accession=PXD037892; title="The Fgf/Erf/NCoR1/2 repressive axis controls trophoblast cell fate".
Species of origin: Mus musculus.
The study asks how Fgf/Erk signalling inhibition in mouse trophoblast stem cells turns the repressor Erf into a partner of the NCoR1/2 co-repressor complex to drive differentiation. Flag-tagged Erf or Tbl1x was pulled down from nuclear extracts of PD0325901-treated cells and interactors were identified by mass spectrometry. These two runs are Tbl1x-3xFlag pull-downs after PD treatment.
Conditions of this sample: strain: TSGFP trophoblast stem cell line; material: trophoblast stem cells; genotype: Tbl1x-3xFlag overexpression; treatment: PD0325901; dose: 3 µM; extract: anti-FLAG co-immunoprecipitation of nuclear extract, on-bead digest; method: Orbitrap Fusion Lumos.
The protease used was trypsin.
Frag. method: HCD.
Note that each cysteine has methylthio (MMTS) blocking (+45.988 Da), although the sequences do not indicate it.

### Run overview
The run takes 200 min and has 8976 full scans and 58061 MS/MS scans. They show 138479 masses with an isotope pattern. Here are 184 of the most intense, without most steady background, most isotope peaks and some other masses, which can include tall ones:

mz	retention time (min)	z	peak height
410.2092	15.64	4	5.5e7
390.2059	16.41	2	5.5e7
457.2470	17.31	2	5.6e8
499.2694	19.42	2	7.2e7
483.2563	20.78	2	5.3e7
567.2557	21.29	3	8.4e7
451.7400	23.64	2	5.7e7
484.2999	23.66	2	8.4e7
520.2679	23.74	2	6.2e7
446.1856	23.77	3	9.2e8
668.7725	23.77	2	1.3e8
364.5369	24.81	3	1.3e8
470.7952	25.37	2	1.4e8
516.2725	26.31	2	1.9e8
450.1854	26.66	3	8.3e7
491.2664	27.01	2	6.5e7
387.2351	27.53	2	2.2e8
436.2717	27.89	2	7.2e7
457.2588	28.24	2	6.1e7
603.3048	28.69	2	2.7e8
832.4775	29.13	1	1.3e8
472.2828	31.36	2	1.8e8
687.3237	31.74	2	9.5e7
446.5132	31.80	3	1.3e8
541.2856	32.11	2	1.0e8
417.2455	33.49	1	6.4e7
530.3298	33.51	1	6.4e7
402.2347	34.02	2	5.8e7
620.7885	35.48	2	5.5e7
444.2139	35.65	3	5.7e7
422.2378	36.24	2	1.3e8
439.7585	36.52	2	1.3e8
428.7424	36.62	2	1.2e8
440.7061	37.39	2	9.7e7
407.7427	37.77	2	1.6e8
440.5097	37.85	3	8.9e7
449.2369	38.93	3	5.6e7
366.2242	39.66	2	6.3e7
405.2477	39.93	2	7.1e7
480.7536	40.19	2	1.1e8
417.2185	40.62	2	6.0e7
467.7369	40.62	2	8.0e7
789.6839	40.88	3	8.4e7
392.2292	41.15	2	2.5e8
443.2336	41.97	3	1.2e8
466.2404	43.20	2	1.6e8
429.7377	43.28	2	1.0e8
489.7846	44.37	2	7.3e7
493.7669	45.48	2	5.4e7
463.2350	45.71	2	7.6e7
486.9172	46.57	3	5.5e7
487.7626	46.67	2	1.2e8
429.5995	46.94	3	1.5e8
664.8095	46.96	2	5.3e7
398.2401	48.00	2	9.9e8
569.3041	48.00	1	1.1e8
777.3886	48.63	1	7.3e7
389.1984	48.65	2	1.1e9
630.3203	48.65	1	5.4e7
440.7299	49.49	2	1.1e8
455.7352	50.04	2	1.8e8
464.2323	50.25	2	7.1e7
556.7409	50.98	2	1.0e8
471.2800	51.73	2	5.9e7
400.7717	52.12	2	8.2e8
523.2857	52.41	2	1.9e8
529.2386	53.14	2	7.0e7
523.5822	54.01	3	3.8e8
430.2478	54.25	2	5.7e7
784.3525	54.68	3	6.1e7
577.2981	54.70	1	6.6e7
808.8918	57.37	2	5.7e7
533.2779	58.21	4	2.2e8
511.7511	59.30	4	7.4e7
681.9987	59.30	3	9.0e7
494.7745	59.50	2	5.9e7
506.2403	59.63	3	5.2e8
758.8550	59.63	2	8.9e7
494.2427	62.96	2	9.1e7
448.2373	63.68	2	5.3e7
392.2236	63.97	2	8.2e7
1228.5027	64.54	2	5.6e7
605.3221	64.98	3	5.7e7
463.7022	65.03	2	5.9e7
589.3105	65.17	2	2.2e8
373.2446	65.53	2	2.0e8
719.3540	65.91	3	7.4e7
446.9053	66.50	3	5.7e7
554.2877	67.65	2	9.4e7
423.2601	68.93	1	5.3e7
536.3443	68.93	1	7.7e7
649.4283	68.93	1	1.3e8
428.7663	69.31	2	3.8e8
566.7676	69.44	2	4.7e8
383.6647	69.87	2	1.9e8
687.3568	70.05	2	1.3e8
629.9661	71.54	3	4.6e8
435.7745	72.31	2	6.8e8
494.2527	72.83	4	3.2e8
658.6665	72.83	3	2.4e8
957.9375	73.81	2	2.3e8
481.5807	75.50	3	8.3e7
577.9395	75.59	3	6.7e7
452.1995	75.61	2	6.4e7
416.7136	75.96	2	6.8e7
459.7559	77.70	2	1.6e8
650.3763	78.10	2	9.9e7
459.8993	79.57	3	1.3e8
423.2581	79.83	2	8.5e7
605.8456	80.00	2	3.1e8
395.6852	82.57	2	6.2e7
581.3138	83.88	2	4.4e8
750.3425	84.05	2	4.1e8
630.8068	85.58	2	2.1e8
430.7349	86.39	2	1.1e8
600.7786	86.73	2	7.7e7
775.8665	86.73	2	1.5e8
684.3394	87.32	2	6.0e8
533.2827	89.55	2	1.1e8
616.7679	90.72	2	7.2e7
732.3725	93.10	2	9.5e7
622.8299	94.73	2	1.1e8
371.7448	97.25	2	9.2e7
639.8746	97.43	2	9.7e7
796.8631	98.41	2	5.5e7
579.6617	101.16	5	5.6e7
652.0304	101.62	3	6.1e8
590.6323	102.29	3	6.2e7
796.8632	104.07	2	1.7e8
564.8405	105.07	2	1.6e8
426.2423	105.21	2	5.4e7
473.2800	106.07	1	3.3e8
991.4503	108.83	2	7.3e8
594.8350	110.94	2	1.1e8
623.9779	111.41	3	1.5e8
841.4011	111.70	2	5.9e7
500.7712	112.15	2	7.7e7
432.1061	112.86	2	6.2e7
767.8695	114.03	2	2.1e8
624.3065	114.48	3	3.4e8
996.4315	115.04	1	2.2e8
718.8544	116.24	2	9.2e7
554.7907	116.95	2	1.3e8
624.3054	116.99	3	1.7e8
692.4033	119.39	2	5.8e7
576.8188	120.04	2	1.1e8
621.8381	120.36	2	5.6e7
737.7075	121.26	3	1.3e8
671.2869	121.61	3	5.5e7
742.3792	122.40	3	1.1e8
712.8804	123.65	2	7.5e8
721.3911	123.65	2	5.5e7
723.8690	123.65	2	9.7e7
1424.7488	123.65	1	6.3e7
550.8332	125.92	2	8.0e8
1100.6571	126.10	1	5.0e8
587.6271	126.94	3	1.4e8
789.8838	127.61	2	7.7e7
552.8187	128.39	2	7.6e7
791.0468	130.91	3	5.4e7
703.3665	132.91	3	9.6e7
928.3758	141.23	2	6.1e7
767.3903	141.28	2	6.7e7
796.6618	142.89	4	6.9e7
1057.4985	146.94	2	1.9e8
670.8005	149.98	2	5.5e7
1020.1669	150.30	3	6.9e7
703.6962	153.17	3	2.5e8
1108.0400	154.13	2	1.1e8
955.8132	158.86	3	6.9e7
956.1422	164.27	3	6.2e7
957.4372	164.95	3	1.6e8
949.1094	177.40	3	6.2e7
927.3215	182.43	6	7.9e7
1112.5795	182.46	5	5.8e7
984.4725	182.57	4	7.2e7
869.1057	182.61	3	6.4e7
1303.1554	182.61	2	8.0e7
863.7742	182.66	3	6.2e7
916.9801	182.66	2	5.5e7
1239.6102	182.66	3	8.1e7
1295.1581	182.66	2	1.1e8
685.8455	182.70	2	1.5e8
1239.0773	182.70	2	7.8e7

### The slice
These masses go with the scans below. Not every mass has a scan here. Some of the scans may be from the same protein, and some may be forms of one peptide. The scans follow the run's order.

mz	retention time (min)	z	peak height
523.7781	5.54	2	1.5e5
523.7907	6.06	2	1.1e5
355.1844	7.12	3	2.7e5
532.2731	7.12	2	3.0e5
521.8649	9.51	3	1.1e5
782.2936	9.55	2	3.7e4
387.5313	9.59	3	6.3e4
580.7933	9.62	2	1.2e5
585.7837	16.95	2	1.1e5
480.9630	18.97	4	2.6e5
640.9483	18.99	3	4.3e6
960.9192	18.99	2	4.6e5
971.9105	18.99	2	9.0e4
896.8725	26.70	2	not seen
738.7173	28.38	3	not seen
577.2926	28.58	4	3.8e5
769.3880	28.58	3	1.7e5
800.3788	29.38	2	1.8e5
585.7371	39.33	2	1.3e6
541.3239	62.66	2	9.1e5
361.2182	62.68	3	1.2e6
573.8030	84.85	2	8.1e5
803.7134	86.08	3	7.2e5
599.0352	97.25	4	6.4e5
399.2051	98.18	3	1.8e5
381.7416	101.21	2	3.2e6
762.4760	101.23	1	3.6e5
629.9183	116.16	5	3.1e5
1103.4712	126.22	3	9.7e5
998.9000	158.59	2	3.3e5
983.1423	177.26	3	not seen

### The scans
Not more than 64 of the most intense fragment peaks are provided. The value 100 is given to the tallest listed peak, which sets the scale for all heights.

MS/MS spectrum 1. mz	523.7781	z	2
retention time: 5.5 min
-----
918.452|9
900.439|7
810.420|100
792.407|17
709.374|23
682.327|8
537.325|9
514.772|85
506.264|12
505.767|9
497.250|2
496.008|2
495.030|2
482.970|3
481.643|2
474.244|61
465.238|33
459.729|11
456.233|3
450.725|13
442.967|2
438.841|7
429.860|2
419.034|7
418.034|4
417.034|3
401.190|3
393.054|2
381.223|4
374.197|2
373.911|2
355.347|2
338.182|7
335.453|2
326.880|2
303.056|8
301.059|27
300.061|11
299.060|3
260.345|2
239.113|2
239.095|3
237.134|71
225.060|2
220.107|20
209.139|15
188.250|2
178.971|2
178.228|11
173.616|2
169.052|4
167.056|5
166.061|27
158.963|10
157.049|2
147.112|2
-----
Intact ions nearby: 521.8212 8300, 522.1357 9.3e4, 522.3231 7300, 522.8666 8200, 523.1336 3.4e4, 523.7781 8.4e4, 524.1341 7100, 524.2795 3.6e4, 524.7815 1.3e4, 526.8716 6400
Fragment ions: 147.112 = y1+ | 209.139 = a2+ | 237.134 = b2+ | 239.113 = internal-HT | 338.182 = b3+ | 381.223 = y3+ | 450.725 = b8++ | 465.238 = y8-H2O++ | 474.244 = y8++ | 514.772 = prec-H2O++ | 537.325 = y4+ | 709.374 = y6+ | 792.407 = y7-H2O+ | 810.420 = y7+ | 900.439 = b8+
Proposed sequence: VHTGDRPHK
Estimated probability: 99%
Runners-up: none close

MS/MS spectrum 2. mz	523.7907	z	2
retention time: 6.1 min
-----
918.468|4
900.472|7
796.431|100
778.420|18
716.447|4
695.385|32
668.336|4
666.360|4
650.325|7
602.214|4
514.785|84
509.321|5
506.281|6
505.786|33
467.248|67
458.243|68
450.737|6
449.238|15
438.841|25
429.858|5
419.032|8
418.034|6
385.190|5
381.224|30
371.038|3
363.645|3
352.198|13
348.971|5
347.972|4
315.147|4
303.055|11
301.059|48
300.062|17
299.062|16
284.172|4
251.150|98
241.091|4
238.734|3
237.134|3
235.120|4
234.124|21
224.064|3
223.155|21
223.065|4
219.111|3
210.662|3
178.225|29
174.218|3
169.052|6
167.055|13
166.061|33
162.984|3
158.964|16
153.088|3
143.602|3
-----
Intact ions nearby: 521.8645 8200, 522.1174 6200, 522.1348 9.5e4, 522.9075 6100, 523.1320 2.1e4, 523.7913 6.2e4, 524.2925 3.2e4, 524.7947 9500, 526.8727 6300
Fragment ions: 223.155 = a2+ | 235.120 = internal-PH | 251.150 = b2+ | 284.172 = y2+ | 352.198 = b3+ | 381.224 = y3+ | 450.737 = b8++ | 458.243 = y8-H2O++ | 467.248 = y8++ | 509.321 = y4+ | 514.785 = prec-H2O++ | 666.360 = b6+ | 695.385 = y6+ | 778.420 = y7-H2O+ | 796.431 = y7+ | 900.472 = b8+
Proposed sequence: IHTGEKPHK
Estimated probability: 98%
Runners-up: none close

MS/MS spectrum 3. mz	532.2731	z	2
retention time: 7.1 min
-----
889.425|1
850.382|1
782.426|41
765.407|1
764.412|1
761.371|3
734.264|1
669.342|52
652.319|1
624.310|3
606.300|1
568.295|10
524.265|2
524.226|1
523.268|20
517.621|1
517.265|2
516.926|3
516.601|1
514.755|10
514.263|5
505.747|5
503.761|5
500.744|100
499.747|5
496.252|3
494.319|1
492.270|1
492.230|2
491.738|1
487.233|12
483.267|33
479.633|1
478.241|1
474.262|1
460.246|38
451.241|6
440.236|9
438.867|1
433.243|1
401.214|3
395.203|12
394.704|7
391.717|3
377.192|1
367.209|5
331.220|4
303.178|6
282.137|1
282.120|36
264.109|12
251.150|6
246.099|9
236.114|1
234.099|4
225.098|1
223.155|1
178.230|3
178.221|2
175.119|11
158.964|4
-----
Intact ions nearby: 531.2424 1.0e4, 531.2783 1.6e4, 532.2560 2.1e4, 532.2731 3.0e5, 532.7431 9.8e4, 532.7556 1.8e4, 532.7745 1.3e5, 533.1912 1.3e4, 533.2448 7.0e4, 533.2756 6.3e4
Fragment ions: 175.119 = y1+ | 223.155 = internal-HL-CO | 225.098 = internal-SH | 251.150 = internal-HL | 264.109 = b3-H2O+ | 282.120 = b3+ | 303.178 = y2+ | 367.209 = a4+ | 377.192 = b4-H2O+ | 391.717 = y6++ | 395.203 = b4+ | 440.236 = y3+ | 451.241 = y7-H2O++ | 460.246 = y7++ | 478.241 = b5-H2O+ | 496.252 = b5+ | 503.761 = y8++ | 523.268 = prec-H2O++ | 568.295 = y4+ | 606.300 = b6-H2O+ | 624.310 = b6+ | 652.319 = y5-NH3+ | 669.342 = y5+ | 761.371 = b7+ | 764.412 = y6-H2O+ | 765.407 = y6-NH3+ | 782.426 = y6+ | 889.425 = b8+
Proposed sequence: GSHLTQHQR
Estimated probability: 99%
Runners-up: none close

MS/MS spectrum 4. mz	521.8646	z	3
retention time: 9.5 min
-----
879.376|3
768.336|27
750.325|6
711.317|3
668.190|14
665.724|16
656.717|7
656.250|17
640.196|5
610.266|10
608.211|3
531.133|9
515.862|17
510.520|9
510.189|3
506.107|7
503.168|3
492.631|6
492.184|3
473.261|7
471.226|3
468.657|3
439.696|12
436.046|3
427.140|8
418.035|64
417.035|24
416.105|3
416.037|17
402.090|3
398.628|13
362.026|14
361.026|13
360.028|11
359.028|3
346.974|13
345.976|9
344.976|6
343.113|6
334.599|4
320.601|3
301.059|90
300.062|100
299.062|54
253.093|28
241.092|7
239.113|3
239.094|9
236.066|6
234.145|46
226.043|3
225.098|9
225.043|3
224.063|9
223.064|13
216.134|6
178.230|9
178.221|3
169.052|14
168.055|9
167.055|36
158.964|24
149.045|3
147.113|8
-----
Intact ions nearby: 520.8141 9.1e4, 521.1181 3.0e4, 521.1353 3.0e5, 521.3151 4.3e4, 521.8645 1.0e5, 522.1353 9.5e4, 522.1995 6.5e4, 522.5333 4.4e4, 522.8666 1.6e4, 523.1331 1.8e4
Fragment ions: 147.113 = y1+ | 216.134 = y2-H2O+ | 225.098 = a2+ | 234.145 = y2+ | 253.093 = b2+ | 334.599 = b5++ | 398.628 = b6++ | 402.090 = b3+ | 416.105 = internal-HCE | 427.140 = b7++ | 439.696 = y9-H2O++ | 468.657 = b8-H2O++ | 515.862 = prec-H2O+++ | 531.133 = b4+ | 608.211 = b11++ | 610.266 = y6+ | 640.196 = a5+ | 656.250 = y12++ | 656.717 = b12-H2O++ | 665.724 = b12++ | 668.190 = b5+ | 711.317 = y7+ | 750.325 = y8-H2O+ | 768.336 = y8+ | 879.376 = y9-NH3+
Proposed sequence: DHCEHQGTSSSDSK
Estimated probability: 99%
Runners-up: none close

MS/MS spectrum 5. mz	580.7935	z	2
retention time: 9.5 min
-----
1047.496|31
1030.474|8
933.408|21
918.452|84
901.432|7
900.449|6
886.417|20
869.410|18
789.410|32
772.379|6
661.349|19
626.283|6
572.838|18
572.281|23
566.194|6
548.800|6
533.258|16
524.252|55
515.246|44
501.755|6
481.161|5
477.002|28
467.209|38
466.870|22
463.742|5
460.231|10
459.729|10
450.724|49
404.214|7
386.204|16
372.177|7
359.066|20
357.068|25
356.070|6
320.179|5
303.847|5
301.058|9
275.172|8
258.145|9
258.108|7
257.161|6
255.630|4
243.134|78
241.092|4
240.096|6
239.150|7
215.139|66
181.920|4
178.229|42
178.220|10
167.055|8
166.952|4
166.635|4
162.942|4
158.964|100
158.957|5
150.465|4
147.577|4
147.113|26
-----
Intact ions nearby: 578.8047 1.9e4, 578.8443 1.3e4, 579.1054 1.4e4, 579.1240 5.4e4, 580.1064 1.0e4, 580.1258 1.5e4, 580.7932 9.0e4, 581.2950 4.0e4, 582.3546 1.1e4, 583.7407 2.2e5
Fragment ions: 147.113 = y1+ | 215.139 = a2+ | 240.096 = internal-EQ-H2O | 243.134 = b2+ | 257.161 = y2-H2O+ | 258.108 = internal-EQ | 258.145 = y2-NH3+ | 275.172 = y2+ | 372.177 = b3+ | 386.204 = y3-H2O+ | 404.214 = y3+ | 450.724 = y7-H2O++ | 459.729 = y7++ | 460.231 = y7++ isotope | 515.246 = y4-H2O+ | 524.252 = y8++ | 533.258 = y4+ | 572.281 = prec-NH3++ | 661.349 = y5+ | 772.379 = y6-NH3+ | 789.410 = y6+ | 886.417 = b7+ | 900.449 = y7-H2O+ | 901.432 = y7-NH3+ | 918.452 = y7+ | 1030.474 = y8-NH3+ | 1047.496 = y8+
Proposed sequence: IEEQKEEQK
Estimated probability: 99%
Runners-up: none close

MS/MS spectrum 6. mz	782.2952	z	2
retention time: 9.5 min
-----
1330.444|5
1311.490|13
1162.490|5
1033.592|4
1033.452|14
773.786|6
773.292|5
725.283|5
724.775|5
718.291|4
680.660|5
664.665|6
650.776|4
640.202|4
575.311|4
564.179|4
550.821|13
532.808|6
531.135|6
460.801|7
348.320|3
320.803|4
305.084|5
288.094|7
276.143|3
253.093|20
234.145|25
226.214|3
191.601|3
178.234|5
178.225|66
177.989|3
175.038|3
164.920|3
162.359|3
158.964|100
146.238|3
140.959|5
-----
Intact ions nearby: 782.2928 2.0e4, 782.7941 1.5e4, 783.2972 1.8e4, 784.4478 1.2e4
Same neutral mass as scan 4, at another charge and at about the same time. Shared peaks include scan 4's b2+, b4+ and y2+.
Fragment ions: 234.145 = y2+ | 253.093 = b2+ | 531.135 = b4+ | 724.775 = y13++ | 725.283 = y13++ isotope | 773.292 = prec-H2O++ | 773.786 = prec-NH3++ | 1033.452 = y10+ | 1162.490 = y11+ | 1311.490 = y12+ | 1330.444 = b12+
Proposed sequence: DHCEHQGTSSSDSK
Estimated probability: 90%
Runners-up: none close

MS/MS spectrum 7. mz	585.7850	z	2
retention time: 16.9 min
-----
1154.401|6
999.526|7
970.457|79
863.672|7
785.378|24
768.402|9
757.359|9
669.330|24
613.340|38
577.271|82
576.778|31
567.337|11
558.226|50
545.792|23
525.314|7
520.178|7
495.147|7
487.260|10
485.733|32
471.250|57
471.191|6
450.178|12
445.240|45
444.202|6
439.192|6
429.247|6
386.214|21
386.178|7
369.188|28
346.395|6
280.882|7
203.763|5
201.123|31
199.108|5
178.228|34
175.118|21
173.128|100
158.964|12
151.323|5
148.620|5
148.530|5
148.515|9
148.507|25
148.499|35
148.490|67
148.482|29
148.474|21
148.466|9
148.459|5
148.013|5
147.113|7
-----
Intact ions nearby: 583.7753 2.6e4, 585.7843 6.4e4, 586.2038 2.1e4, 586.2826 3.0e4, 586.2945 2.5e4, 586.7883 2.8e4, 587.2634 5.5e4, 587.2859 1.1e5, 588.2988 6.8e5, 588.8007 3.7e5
Fragment ions: 175.118 = y1+ | 369.188 = y3-NH3+ | 386.178 = b3+ | 386.214 = y3+ | 471.250 = y8++ | 558.226 = b5+ | 576.778 = prec-H2O++ | 577.271 = prec-NH3++ | 613.340 = y5+
Proposed sequence: NDRGDQVPNR
Estimated probability: 75%
Runners-up: none close

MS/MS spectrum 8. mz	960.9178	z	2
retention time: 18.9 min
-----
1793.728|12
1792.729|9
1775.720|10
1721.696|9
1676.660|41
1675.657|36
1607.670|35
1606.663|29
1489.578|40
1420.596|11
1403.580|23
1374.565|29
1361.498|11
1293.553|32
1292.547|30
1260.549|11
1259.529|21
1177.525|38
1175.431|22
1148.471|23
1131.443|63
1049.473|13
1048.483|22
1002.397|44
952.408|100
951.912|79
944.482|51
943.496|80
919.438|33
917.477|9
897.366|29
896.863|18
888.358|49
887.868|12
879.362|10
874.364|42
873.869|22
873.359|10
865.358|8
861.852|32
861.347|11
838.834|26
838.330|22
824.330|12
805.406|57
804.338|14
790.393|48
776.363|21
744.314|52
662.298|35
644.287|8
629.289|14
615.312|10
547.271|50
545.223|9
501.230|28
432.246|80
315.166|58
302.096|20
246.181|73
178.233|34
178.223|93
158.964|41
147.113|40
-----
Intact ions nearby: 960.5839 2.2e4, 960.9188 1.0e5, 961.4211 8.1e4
Fragment ions: 147.113 = y1+ | 246.181 = y2+ | 302.096 = internal-DGE | 315.166 = b3+ | 432.246 = y4+ | 501.230 = b5+ | 547.271 = y5+ | 629.289 = b6+ | 644.287 = y6-H2O+ | 662.298 = y6+ | 744.314 = b7+ | 790.393 = y7+ | 838.330 = b15++ | 838.834 = b15++ isotope | 861.347 = y15++ | 873.359 = b8+ | 879.362 = b16-NH3++ | 887.868 = b16++ | 888.358 = y16-NH3++ | 896.863 = y16++ | 897.366 = y16++ isotope | 919.438 = y8+ | 951.912 = prec-H2O++ | 952.408 = prec-NH3++ | 1002.397 = b9+ | 1048.483 = y9+ | 1131.443 = b10+ | 1177.525 = y10+ | 1259.529 = b11+ | 1292.547 = y11+ | 1293.553 = y11+ isotope | 1374.565 = b12+ | 1403.580 = y12-NH3+ | 1420.596 = y12+ | 1489.578 = b13+ | 1606.663 = y14+ | 1607.670 = y14+ isotope | 1675.657 = b15+ | 1676.660 = b15+ isotope | 1721.696 = y15+ | 1775.720 = y16-NH3+ | 1792.729 = y16+ | 1793.728 = y16+ isotope
Proposed sequence: KADGEQDEEEKDDGEVK
Estimated probability: 99%
Runners-up: none close

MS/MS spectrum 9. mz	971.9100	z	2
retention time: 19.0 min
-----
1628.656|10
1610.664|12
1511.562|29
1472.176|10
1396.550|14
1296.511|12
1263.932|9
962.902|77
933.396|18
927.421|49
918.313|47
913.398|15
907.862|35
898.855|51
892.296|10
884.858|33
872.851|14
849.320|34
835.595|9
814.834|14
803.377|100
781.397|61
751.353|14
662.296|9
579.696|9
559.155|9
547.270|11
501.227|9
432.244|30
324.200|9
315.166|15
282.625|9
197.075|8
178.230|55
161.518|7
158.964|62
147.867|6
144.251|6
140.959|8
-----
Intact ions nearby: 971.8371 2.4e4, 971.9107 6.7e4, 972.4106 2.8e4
Against scan 8, the neutral mass is about 21.98 Da heavier. Shared peaks include that scan's b3+, b5+, y4+, y5+ and y6+. Moved by the same mass, divided by the ion's charge: that scan's b12+ to 1396.550, b13+ to 1511.562, b15++ to 849.320, b16++ to 898.855, y14+ to 1628.656.
Fragment ions: 315.166 = b3+ | 432.244 = y4+ | 501.227 = b5+ | 547.270 = y5+ | 662.296 = y6+ | 814.834 = y14++ | 849.320 = b15++ | 898.855 = b16++ | 907.862 = y16++ | 962.902 = prec-H2O++ | 1296.511 = y11-H2O+ | 1396.550 = b12+ | 1511.562 = b13+ | 1610.664 = y14-H2O+ | 1628.656 = y14+
Proposed sequence: KADGEQDEEEKDDGEVK + a sodium ion in place of a proton (+21.982 Da) (site open)
Estimated probability: 90%
Runners-up: none close

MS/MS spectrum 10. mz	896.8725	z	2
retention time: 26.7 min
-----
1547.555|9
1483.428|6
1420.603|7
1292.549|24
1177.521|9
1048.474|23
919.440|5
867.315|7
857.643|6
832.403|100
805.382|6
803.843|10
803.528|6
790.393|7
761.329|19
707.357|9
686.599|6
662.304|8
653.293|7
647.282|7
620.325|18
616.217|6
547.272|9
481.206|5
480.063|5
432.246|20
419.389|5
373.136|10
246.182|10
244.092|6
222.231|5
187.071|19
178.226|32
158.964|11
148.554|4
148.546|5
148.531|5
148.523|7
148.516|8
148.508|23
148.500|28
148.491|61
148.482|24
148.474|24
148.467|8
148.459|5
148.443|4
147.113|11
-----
Against scan 8, this peptide measures about 128.09 Da lighter. The peaks in common include that scan's y5+, y6+, y7+, y8+, y9+, y10+, y11+ and y12+. Moved by the same mass: that scan's b3+ to 187.071 (b2+ here), b5+ to 373.136 (b4+ here), b7+ to 616.217 (b6+ here), b15+ to 1547.555 (b14+ here).
Fragment ions: 147.113 = y1+ | 187.071 = b2+ | 244.092 = b3+ | 246.182 = y2+ | 373.136 = b4+ | 432.246 = y4+ | 547.272 = y5+ | 616.217 = b6+ | 662.304 = y6+ | 790.393 = y7+ | 803.843 = y14++ | 919.440 = y8+ | 1048.474 = y9+ | 1177.521 = y10+ | 1292.549 = y11+ | 1420.603 = y12+ | 1547.555 = b14+
Proposed sequence: ADGEQDEEEKDDGEVK
Estimated probability: 99%
Runners-up: none close

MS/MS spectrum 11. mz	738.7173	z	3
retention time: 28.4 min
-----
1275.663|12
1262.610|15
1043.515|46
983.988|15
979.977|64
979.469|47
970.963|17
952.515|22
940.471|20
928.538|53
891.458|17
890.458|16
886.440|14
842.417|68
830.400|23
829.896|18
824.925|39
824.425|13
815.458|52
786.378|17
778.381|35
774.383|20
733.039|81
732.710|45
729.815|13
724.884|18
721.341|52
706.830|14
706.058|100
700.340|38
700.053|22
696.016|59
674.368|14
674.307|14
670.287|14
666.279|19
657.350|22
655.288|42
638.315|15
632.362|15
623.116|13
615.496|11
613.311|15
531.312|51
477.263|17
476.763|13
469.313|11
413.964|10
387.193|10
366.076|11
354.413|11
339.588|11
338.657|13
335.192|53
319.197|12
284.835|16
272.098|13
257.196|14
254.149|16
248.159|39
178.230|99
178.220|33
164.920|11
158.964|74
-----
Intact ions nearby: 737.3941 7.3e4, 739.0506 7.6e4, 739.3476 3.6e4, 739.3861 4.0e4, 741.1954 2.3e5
Fragment ions: 248.159 = y2+ | 257.196 = b2+ | 335.192 = y3+ | 476.763 = y9++ | 531.312 = y5+ | 696.016 = y21+++ | 700.340 = b14++ | 732.710 = prec-H2O+++ | 733.039 = prec-NH3+++ | 778.381 = b16++ | 786.378 = y16++ | 815.458 = y8+ | 829.896 = y17++ | 830.400 = y17++ isotope | 842.417 = b17++ | 886.440 = y18++ | 940.471 = b19++ | 952.515 = y9+ | 970.963 = y20-NH3++ | 979.469 = y20++ | 979.977 = y20++ isotope | 983.988 = b20++ | 1043.515 = y21++ | 1262.610 = b13+
Proposed sequence: KKGEISAGSTSSEHGVQPVSTK
Estimated probability: 99%
Runners-up: none close

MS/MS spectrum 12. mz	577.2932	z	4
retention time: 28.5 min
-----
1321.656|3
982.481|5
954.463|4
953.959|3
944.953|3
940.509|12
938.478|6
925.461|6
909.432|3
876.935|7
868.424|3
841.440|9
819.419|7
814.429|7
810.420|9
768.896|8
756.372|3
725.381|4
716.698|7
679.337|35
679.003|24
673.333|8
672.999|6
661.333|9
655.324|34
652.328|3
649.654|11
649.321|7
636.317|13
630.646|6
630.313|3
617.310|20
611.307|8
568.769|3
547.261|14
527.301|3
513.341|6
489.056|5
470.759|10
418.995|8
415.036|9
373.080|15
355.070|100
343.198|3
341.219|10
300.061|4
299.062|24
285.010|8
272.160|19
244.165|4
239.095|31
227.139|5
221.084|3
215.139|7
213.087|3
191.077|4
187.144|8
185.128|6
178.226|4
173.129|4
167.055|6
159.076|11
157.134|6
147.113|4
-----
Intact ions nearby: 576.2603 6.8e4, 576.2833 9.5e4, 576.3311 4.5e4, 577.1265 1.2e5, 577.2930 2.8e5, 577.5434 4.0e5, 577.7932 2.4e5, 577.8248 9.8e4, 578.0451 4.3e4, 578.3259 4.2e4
Fragment ions: 147.113 = y1+ | 159.076 = b2+ | 244.165 = a3+ | 272.160 = b3+ | 343.198 = b4+ | 617.310 = y17+++ | 636.317 = y18+++ | 649.321 = b14++ | 652.328 = y12-H2O++ | 655.324 = y19+++ | 661.333 = y12++ | 679.003 = y20+++ | 679.337 = y20+++ isotope | 716.698 = y21+++ | 725.381 = y13++ | 768.896 = y14++ | 810.420 = y7+ | 819.419 = y15++ | 868.424 = y16-NH3++ | 876.935 = y16++ | 925.461 = y17++ | 938.478 = y8+ | 954.463 = b20-H2O++ | 982.481 = y19++ | 1321.656 = y12+
Proposed sequence: SALAGGPDTSKPQSAQGSERPHK
Estimated probability: 99%
Runners-up: none close
Another precursor seems to contribute: TLVNKEEPPK [z=2] - 215.139 = b2+ | 341.219 = y3+ | 814.429 = b7+ | 841.440 = y7+ | 940.509 = y8+

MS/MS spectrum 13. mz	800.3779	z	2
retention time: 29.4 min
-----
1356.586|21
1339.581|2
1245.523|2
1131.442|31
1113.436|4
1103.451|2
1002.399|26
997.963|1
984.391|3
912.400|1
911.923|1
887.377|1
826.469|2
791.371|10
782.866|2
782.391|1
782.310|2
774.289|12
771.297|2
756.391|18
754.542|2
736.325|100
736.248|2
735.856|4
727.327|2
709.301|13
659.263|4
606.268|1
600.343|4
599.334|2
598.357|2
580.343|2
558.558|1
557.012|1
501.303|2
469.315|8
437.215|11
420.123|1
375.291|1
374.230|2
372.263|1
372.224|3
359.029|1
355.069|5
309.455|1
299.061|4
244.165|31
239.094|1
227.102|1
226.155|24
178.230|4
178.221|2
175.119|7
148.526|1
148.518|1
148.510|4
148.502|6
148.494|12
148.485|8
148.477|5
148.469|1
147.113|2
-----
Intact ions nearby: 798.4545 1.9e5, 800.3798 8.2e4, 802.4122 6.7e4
Fragment ions: 147.113 = y1+ | 226.155 = y2-H2O+ | 244.165 = y2+ | 372.263 = y3+ | 469.315 = y4+ | 580.343 = y5-H2O+ | 598.357 = y5+ | 659.263 = b5+ | 727.327 = b12++ | 735.856 = y12++ | 774.289 = b6+ | 791.371 = prec-H2O++ | 826.469 = y7+ | 887.377 = b7+ | 984.391 = b8-H2O+ | 1002.399 = b8+ | 1103.451 = a9+ | 1113.436 = b9-H2O+ | 1131.442 = b9+ | 1356.586 = b11+
Proposed sequence: EEREDDIDEPKPK
Estimated probability: 99%
Runners-up: none close

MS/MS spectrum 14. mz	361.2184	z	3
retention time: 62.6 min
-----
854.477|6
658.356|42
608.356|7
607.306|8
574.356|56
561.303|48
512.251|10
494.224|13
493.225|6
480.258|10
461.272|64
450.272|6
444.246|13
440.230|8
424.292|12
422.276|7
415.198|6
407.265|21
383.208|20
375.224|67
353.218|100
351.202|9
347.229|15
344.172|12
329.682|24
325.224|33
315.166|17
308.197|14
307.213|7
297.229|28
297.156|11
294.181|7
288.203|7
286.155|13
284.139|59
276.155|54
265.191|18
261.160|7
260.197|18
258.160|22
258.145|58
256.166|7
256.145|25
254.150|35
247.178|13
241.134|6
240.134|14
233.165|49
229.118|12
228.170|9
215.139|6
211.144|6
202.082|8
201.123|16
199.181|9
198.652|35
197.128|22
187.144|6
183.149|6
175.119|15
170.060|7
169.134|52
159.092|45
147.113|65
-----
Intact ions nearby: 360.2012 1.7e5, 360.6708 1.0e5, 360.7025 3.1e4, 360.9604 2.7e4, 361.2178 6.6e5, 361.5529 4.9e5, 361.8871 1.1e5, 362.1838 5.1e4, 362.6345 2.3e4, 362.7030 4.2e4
Fragment ions: 147.113 = y1+ | 159.092 = imm. W | 211.144 = b2-NH3+ | 228.170 = b2+ | 258.145 = y2-H2O+ | 276.155 = y2+ | 294.181 = internal-PVP | 297.229 = a3+ | 307.213 = b3-H2O+ | 308.197 = b3-NH3+ | 325.224 = b3+ | 329.682 = y5++ | 375.224 = y3+ | 383.208 = internal-VPW | 407.265 = b4-NH3+ | 415.198 = internal-WVE | 422.276 = internal-KPVP | 424.292 = b4+ | 480.258 = internal-PVPW | 512.251 = internal-PWVE | 561.303 = y4+ | 658.356 = y5+ | 854.477 = y7+
Proposed sequence: VKPVPWVEK
Estimated probability: 99%
Runners-up: none close

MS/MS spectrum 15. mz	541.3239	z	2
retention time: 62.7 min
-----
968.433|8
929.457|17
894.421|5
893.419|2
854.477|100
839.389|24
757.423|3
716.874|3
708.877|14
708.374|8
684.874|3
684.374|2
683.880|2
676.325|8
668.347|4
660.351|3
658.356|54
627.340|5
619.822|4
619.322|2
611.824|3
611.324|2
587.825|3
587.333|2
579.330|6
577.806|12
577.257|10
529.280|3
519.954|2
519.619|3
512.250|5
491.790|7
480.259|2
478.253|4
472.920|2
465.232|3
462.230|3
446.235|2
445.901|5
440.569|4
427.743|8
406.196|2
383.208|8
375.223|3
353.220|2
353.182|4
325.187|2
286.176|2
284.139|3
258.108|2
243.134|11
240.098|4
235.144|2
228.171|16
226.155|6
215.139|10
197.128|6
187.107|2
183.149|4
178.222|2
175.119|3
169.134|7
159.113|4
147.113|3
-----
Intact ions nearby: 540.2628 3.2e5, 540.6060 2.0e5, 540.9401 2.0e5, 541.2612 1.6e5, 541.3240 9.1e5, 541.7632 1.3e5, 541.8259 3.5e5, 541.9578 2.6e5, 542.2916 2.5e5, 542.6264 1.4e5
The same neutral mass as scan 14, at another charge and at about the same time. Shared peaks include that scan's b2+, y1+, y3+, y5+ and y7+.
Fragment ions: 147.113 = y1+ | 169.134 = internal-PV-CO | 197.128 = internal-PV | 226.155 = internal-KP | 228.171 = b2+ | 284.139 = internal-PW | 375.223 = y3+ | 383.208 = internal-VPW | 427.743 = y7++ | 480.259 = internal-PVPW | 491.790 = y8++ | 512.250 = internal-PWVE | 579.330 = internal-PVPWV | 658.356 = y5+ | 708.374 = internal-PVPWVE | 757.423 = y6+ | 854.477 = y7+
Proposed sequence: VKPVPWVEK
Estimated probability: 99%
Runners-up: none close

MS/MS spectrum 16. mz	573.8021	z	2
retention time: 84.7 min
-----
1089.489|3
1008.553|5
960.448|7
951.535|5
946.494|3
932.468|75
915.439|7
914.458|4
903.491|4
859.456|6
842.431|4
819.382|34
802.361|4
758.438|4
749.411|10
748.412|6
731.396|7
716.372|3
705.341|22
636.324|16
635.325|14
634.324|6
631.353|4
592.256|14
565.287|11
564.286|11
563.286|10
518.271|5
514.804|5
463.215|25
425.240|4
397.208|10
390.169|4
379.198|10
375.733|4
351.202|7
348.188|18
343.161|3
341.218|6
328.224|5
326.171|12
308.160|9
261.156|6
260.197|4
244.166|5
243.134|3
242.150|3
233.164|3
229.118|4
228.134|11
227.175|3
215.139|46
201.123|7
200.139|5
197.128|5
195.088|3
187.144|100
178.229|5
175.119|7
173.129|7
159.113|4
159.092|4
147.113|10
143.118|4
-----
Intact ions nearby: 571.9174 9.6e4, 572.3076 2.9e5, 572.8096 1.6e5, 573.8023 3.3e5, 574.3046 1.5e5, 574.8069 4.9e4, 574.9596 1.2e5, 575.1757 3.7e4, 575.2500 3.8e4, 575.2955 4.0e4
Fragment ions: 147.113 = y1+ | 187.144 = a2+ | 197.128 = b2-H2O+ | 200.139 = internal-LN-CO | 215.139 = b2+ | 227.175 = internal-IL | 228.134 = internal-LN | 243.134 = internal-LE | 261.156 = y2+ | 328.224 = b3+ | 341.218 = internal-ILN | 348.188 = y3+ | 425.240 = b4-NH3+ | 463.215 = y4+ | 565.287 = prec-NH3++ | 592.256 = y5+ | 705.341 = y6+ | 802.361 = y7-NH3+ | 819.382 = y7+ | 914.458 = y8-H2O+ | 915.439 = y8-NH3+ | 932.468 = y8+
Proposed sequence: TILNLEN(+0.98)SNK
Estimated probability: 99%
Runners-up: none close

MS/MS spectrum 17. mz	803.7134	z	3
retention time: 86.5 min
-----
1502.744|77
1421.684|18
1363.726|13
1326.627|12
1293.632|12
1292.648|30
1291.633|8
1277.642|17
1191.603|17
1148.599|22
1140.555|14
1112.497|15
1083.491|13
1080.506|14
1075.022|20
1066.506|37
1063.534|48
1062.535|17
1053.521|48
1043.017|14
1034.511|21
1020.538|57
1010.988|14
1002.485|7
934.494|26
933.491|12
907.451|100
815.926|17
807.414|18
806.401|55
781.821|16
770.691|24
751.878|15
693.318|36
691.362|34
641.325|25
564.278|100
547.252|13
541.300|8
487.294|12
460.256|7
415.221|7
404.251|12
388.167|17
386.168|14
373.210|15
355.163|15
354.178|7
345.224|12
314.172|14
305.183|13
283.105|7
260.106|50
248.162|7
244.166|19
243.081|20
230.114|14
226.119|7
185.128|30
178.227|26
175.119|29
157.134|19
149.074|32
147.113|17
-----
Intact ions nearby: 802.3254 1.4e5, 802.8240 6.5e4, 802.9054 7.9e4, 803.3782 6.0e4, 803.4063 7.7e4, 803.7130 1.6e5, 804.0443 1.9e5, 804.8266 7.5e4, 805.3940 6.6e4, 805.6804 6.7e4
Fragment ions: 175.119 = y1+ | 226.119 = internal-PQ | 243.081 = b2-NH3+ | 260.106 = b2+ | 355.163 = internal-PQE | 386.168 = internal-QQE | 388.167 = b3+ | 547.252 = y4-NH3+ | 564.278 = y4+ | 693.318 = y5+ | 751.878 = y12++ | 806.401 = y6+ | 807.414 = y13-NH3++ | 815.926 = y13++ | 907.451 = y7+ | 1002.485 = y16-NH3++ | 1010.988 = y16++ | 1020.538 = y8+ | 1043.017 = y17-CH4SO++ | 1066.506 = y17-NH3++ | 1075.022 = y17++ | 1148.599 = y9+ | 1277.642 = y10+ | 1502.744 = y12+
Proposed sequence: MQQENM(+15.99)KPQEQLTLEPYER isolated at M+1
Estimated probability: 90%
Runners-up: none close

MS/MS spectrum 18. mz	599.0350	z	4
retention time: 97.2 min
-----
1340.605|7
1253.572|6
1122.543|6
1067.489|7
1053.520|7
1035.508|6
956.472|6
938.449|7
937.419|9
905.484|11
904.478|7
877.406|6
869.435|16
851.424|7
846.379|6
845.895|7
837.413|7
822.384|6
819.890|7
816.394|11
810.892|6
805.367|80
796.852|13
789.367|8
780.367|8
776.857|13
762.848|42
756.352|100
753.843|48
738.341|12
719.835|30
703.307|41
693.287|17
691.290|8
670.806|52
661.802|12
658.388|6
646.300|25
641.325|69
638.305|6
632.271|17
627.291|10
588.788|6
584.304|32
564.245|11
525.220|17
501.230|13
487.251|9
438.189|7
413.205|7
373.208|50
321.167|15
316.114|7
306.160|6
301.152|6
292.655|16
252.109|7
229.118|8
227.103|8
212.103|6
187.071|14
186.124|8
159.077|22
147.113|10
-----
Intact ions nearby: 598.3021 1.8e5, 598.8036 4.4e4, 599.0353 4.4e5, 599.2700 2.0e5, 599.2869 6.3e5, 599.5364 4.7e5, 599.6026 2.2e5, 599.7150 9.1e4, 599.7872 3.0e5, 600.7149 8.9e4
Fragment ions: 147.113 = y1+ | 186.124 = b2+ | 212.103 = internal-PN | 227.103 = internal-PE | 229.118 = internal-LD | 252.109 = internal-GGH | 292.655 = y5++ | 301.152 = b3+ | 316.114 = internal-DEA | 321.167 = y6++ | 373.208 = y3+ | 413.205 = internal-PSLD | 438.189 = internal-GGHW | 487.251 = y4+ | 501.230 = b5+ | 584.304 = y5+ | 627.291 = b12++ | 632.271 = b6+ | 641.325 = y6+ | 661.802 = b13-H2O++ | 670.806 = b13++ | 703.307 = b7+ | 738.341 = y7-H2O+ | 753.843 = b15-H2O++ | 756.352 = y7+ | 762.848 = b15++ | 780.367 = y15-H2O++ | 789.367 = y15++ | 816.394 = b8+ | 851.424 = y8-H2O+ | 869.435 = y8+ | 938.449 = y9-H2O+ | 956.472 = y9+ | 1035.508 = y10-H2O+ | 1053.520 = y10+ | 1067.489 = b11+ | 1122.543 = y11-H2O+ | 1253.572 = b12+ | 1340.605 = b13+
Proposed sequence: GKDEAMAIGGHWSPSLDGPNPEK
Estimated probability: 99%
Runners-up: none close

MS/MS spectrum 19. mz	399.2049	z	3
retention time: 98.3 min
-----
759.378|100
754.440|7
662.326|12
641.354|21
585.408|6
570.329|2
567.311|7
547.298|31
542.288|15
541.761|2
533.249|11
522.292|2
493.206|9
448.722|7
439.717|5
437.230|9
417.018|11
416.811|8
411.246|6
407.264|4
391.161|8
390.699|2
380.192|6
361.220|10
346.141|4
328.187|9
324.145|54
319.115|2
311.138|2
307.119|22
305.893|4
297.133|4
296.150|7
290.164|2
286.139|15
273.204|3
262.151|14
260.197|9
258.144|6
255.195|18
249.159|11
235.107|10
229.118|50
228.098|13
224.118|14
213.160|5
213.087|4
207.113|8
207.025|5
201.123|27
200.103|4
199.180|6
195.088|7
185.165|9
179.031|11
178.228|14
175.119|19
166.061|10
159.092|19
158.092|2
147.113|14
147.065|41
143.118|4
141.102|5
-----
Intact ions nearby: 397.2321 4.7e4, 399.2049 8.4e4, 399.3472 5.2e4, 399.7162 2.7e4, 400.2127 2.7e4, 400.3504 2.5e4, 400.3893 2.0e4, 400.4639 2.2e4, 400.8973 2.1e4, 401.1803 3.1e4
Fragment ions: 158.092 = y1-NH3+ | 159.092 = imm. W | 175.119 = y1+ | 262.151 = y2+ | 361.220 = y3+ | 380.192 = y6++ | 437.230 = b3+ | 439.717 = y7-H2O++ | 448.722 = y7++ | 533.249 = y8-NH3++ | 541.761 = y8++ | 547.298 = y4+ | 662.326 = y5+ | 759.378 = y6+
Proposed sequence: IWHPDWVSR
Estimated probability: 99%
Runners-up: none close
Another precursor seems to contribute: GCAYIVMVHR [z=3] - 207.025 = b2+ | 411.246 = y3+ | 542.288 = y4+ | 641.354 = y5+ | 754.440 = y6+

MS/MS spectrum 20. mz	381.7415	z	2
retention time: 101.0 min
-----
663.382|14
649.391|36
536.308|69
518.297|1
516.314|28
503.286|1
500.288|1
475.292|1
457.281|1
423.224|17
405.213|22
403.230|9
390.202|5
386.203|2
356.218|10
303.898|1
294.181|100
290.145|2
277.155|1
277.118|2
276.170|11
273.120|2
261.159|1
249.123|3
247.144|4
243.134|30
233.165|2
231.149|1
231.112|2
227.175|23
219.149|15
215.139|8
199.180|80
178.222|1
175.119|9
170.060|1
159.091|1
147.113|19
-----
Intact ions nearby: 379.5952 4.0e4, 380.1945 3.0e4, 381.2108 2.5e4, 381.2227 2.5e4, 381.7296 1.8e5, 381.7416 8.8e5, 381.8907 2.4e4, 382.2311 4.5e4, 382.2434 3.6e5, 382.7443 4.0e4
Fragment ions: 199.180 = a2+ | 227.175 = b2+ | 233.165 = internal-LF-CO | 261.159 = internal-LF | 405.213 = y4-H2O+ | 423.224 = y4+ | 518.297 = y5-H2O+ | 536.308 = y5+ | 649.391 = y6+
Proposed sequence: IILFGSL
Estimated probability: 90%
Runners-up: none close

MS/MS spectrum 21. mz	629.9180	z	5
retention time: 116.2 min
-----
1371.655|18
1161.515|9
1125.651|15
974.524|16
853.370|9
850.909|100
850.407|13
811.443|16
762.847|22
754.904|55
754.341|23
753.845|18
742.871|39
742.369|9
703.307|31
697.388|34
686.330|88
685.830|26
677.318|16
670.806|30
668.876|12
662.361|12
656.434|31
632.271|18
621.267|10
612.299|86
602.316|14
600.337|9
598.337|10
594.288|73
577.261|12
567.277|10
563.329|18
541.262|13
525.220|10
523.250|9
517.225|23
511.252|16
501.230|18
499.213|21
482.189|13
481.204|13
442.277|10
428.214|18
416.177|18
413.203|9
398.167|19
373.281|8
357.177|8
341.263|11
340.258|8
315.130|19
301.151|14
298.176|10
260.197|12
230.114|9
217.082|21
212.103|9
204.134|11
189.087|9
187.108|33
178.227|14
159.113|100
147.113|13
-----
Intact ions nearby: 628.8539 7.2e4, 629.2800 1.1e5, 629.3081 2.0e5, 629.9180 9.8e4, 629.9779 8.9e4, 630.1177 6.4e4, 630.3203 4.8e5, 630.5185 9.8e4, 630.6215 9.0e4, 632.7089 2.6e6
Compared with scan 18, the neutral mass is about 752.44 Da heavier. Shared peaks include scan 18's b3+, b5+, b6+, b7+, b13++, b15++ and y1+. Shifted by that mass, divided by the ion's charge: that scan's y3+ to 1125.651 (y10+ here), y5++ to 668.876 (y12++ here), y6++ to 697.388 (y13++ here).
Fragment ions: 147.113 = y1+ | 260.197 = y2+ | 298.176 = internal-PSL | 301.151 = b3+ | 373.281 = y3+ | 413.203 = internal-PSLD | 428.214 = internal-KDPS | 501.230 = b5+ | 563.329 = y10++ | 567.277 = internal-PEKDP | 632.271 = b6+ | 656.434 = y6+ | 668.876 = y12++ | 670.806 = b13++ | 697.388 = y13++ | 703.307 = b7+ | 753.845 = b15-H2O++ | 754.341 = b15-NH3++ | 754.904 = y14++ | 762.847 = b15++ | 811.443 = y15++ | 1125.651 = y10+
Proposed sequence: GKDEAMAIGGHWSPSLDGPNPEKDPSVLIK
Estimated probability: 90%
Runners-up: none close

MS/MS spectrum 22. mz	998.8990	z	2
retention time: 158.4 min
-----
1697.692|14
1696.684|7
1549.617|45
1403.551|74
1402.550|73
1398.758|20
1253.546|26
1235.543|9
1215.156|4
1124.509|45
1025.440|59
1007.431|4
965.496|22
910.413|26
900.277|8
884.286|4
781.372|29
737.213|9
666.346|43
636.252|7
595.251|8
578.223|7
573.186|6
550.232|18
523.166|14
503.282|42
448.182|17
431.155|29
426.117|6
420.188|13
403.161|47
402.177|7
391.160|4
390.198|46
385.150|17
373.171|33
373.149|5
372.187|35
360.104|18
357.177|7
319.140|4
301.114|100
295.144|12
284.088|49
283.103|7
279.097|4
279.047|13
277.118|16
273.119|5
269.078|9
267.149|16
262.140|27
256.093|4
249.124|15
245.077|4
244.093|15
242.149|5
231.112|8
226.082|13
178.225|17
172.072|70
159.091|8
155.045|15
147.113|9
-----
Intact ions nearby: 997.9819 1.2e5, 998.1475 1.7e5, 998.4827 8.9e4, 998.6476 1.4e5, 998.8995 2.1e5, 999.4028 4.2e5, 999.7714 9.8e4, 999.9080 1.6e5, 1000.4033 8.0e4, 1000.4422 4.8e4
Fragment ions: 147.113 = y1+ | 155.045 = b2-NH3+ | 172.072 = b2+ | 226.082 = internal-NE-H2O | 242.149 = internal-IQ | 244.093 = internal-NE | 245.077 = internal-DE | 249.124 = internal-EF-CO | 262.140 = y2+ | 267.149 = internal-FF-CO | 273.119 = a3+ | 277.118 = internal-EF | 279.047 = internal-CE | 279.097 = internal-DY | 283.103 = b3-H2O+ | 284.088 = b3-NH3+ | 295.144 = internal-FF | 301.114 = b3+ | 357.177 = internal-IQD | 360.104 = internal-DED | 372.187 = y3-H2O+ | 373.149 = internal-NEF-H2O | 373.171 = y3-NH3+ | 390.198 = y3+ | 391.160 = internal-NEF | 420.188 = a4+ | 426.117 = internal-FCE | 431.155 = b4-NH3+ | 448.182 = b4+ | 503.282 = y4+ | 523.166 = internal-DEDY | 573.186 = internal-EFFC | 578.223 = b5-NH3+ | 595.251 = b5+ | 666.346 = y5+ | 781.372 = y6+ | 910.413 = y7+ | 1007.431 = y8-H2O+ | 1025.440 = y8+ | 1124.509 = y9+ | 1235.543 = y10-H2O+ | 1253.546 = y10+ | 1402.550 = y11+ | 1403.551 = y11+ isotope | 1549.617 = y12+ | 1696.684 = y13+ | 1697.692 = y13+ isotope
Proposed sequence: GNEFFCEVDEDYIQDK
Estimated probability: 99%
Runners-up: none close

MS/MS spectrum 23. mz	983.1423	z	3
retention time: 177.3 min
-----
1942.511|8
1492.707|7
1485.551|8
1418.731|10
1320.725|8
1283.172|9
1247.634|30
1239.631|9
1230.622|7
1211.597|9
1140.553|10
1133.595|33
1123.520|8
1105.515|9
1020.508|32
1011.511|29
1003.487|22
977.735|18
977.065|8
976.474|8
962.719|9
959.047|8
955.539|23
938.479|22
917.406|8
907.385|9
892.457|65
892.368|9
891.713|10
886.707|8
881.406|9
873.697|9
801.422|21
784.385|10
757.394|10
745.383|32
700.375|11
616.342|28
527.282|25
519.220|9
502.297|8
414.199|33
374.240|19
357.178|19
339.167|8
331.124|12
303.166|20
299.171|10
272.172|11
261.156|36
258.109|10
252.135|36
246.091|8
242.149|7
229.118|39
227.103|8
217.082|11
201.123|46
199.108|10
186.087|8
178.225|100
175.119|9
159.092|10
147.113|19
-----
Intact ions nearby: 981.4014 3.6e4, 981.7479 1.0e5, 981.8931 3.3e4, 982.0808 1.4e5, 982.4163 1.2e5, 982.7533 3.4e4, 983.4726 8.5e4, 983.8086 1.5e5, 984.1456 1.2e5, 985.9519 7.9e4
Fragment ions: 147.113 = y1+ | 186.087 = internal-GQ | 201.123 = a2+ | 217.082 = internal-SE | 229.118 = b2+ | 242.149 = internal-QL | 246.091 = internal-NM | 258.109 = internal-QE | 261.156 = y2+ | 299.171 = internal-LGQ | 331.124 = internal-SEN | 339.167 = internal-ENL-H2O | 357.178 = internal-ENL | 374.240 = y3+ | 414.199 = b4+ | 502.297 = y4+ | 519.220 = internal-QFEN | 527.282 = b5+ | 616.342 = y5+ | 745.383 = y6+ | 784.385 = b7+ | 881.406 = b8-NH3+ | 892.457 = y7+ | 1003.487 = y8-NH3+ | 1011.511 = b9+ | 1020.508 = y8+ | 1123.520 = b10-NH3+ | 1133.595 = y9+ | 1140.553 = b10+ | 1230.622 = y10-NH3+ | 1239.631 = b11+ | 1247.634 = y10+
Proposed sequence: DLGQLQENLEVSENMNLQFENQLNK
Estimated probability: 95%
Runners-up: none close

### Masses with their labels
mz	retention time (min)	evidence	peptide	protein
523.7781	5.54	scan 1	VHTGDRPHK	Znf568
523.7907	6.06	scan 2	IHTGEKPHK	Znf568 (or a close relative)
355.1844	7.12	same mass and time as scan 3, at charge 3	GSHLTQHQR	Znf568
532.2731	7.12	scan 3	GSHLTQHQR	Znf568
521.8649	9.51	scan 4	DHCEHQGTSSSDSK	Swt1
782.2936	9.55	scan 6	DHCEHQGTSSSDSK	Swt1
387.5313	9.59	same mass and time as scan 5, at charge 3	IEEQKEEQK	Ccar1
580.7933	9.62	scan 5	IEEQKEEQK	Ccar1
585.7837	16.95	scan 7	NDRGDQVPNR (uncertain)	Ccar1, if the peptide is right
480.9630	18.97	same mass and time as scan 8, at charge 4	KADGEQDEEEKDDGEVK	Ccar1
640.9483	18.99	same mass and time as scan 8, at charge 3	KADGEQDEEEKDDGEVK	Ccar1
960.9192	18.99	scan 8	KADGEQDEEEKDDGEVK	Ccar1
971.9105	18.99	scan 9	KADGEQDEEEKDDGEVK + a sodium ion in place of a proton (+21.982 Da) (site open)	Ccar1
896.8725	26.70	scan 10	ADGEQDEEEKDDGEVK	Ccar1
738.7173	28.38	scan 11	KKGEISAGSTSSEHGVQPVSTK	Swt1
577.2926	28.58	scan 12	SALAGGPDTSKPQSAQGSERPHK	Znf568
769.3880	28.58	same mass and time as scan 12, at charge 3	SALAGGPDTSKPQSAQGSERPHK	Znf568
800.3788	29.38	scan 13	EEREDDIDEPKPK	Ccar1
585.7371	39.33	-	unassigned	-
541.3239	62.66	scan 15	VKPVPWVEK	Rfc4
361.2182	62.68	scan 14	VKPVPWVEK	Rfc4
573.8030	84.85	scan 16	TILNLEN(+0.98)SNK	Ccar1
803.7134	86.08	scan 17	MQQENM(+15.99)KPQEQLTLEPYER isolated at M+1	Fbl
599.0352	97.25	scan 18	GKDEAMAIGGHWSPSLDGPNPEK	Ccar1
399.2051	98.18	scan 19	IWHPDWVSR	Znf568
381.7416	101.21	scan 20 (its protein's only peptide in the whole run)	IILFGSL	Fancd2 (rests on one peptide)
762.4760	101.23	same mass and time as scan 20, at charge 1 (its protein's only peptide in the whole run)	IILFGSL	Fancd2 (rests on one peptide)
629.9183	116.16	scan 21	GKDEAMAIGGHWSPSLDGPNPEKDPSVLIK	Ccar1
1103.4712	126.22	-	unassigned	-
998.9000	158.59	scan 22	GNEFFCEVDEDYIQDK	Csnk2b
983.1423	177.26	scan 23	DLGQLQENLEVSENMNLQFENQLNK	Ccar1

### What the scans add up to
- Scans 1, 2, 3, 12 and 19: 5 peptides of Zinc finger protein 568 (Znf568, E9PYI1). These scans cover residues 192-200, 342-364, 440-448, 580-588 and 655-663 of its 671 residues. 1 of the peptides could also come from a close relative.
- Scans 4, 6 and 11: 2 peptides of Transcriptional protein SWT1 (Swt1, Q9DBQ9). These scans cover residues 50-71 and 305-318 of its 907 residues.
- Scans 5, 8, 9, 10, 13, 16, 18, 21 and 23: 8 peptides of Cell division cycle and apoptosis regulator protein 1 (Ccar1, Q8CH18). These scans cover residues 490-519, 604-620, 669-677, 813-825, 1064-1073 and 1085-1109 of its 1146 residues. Scan 7 may belong here too.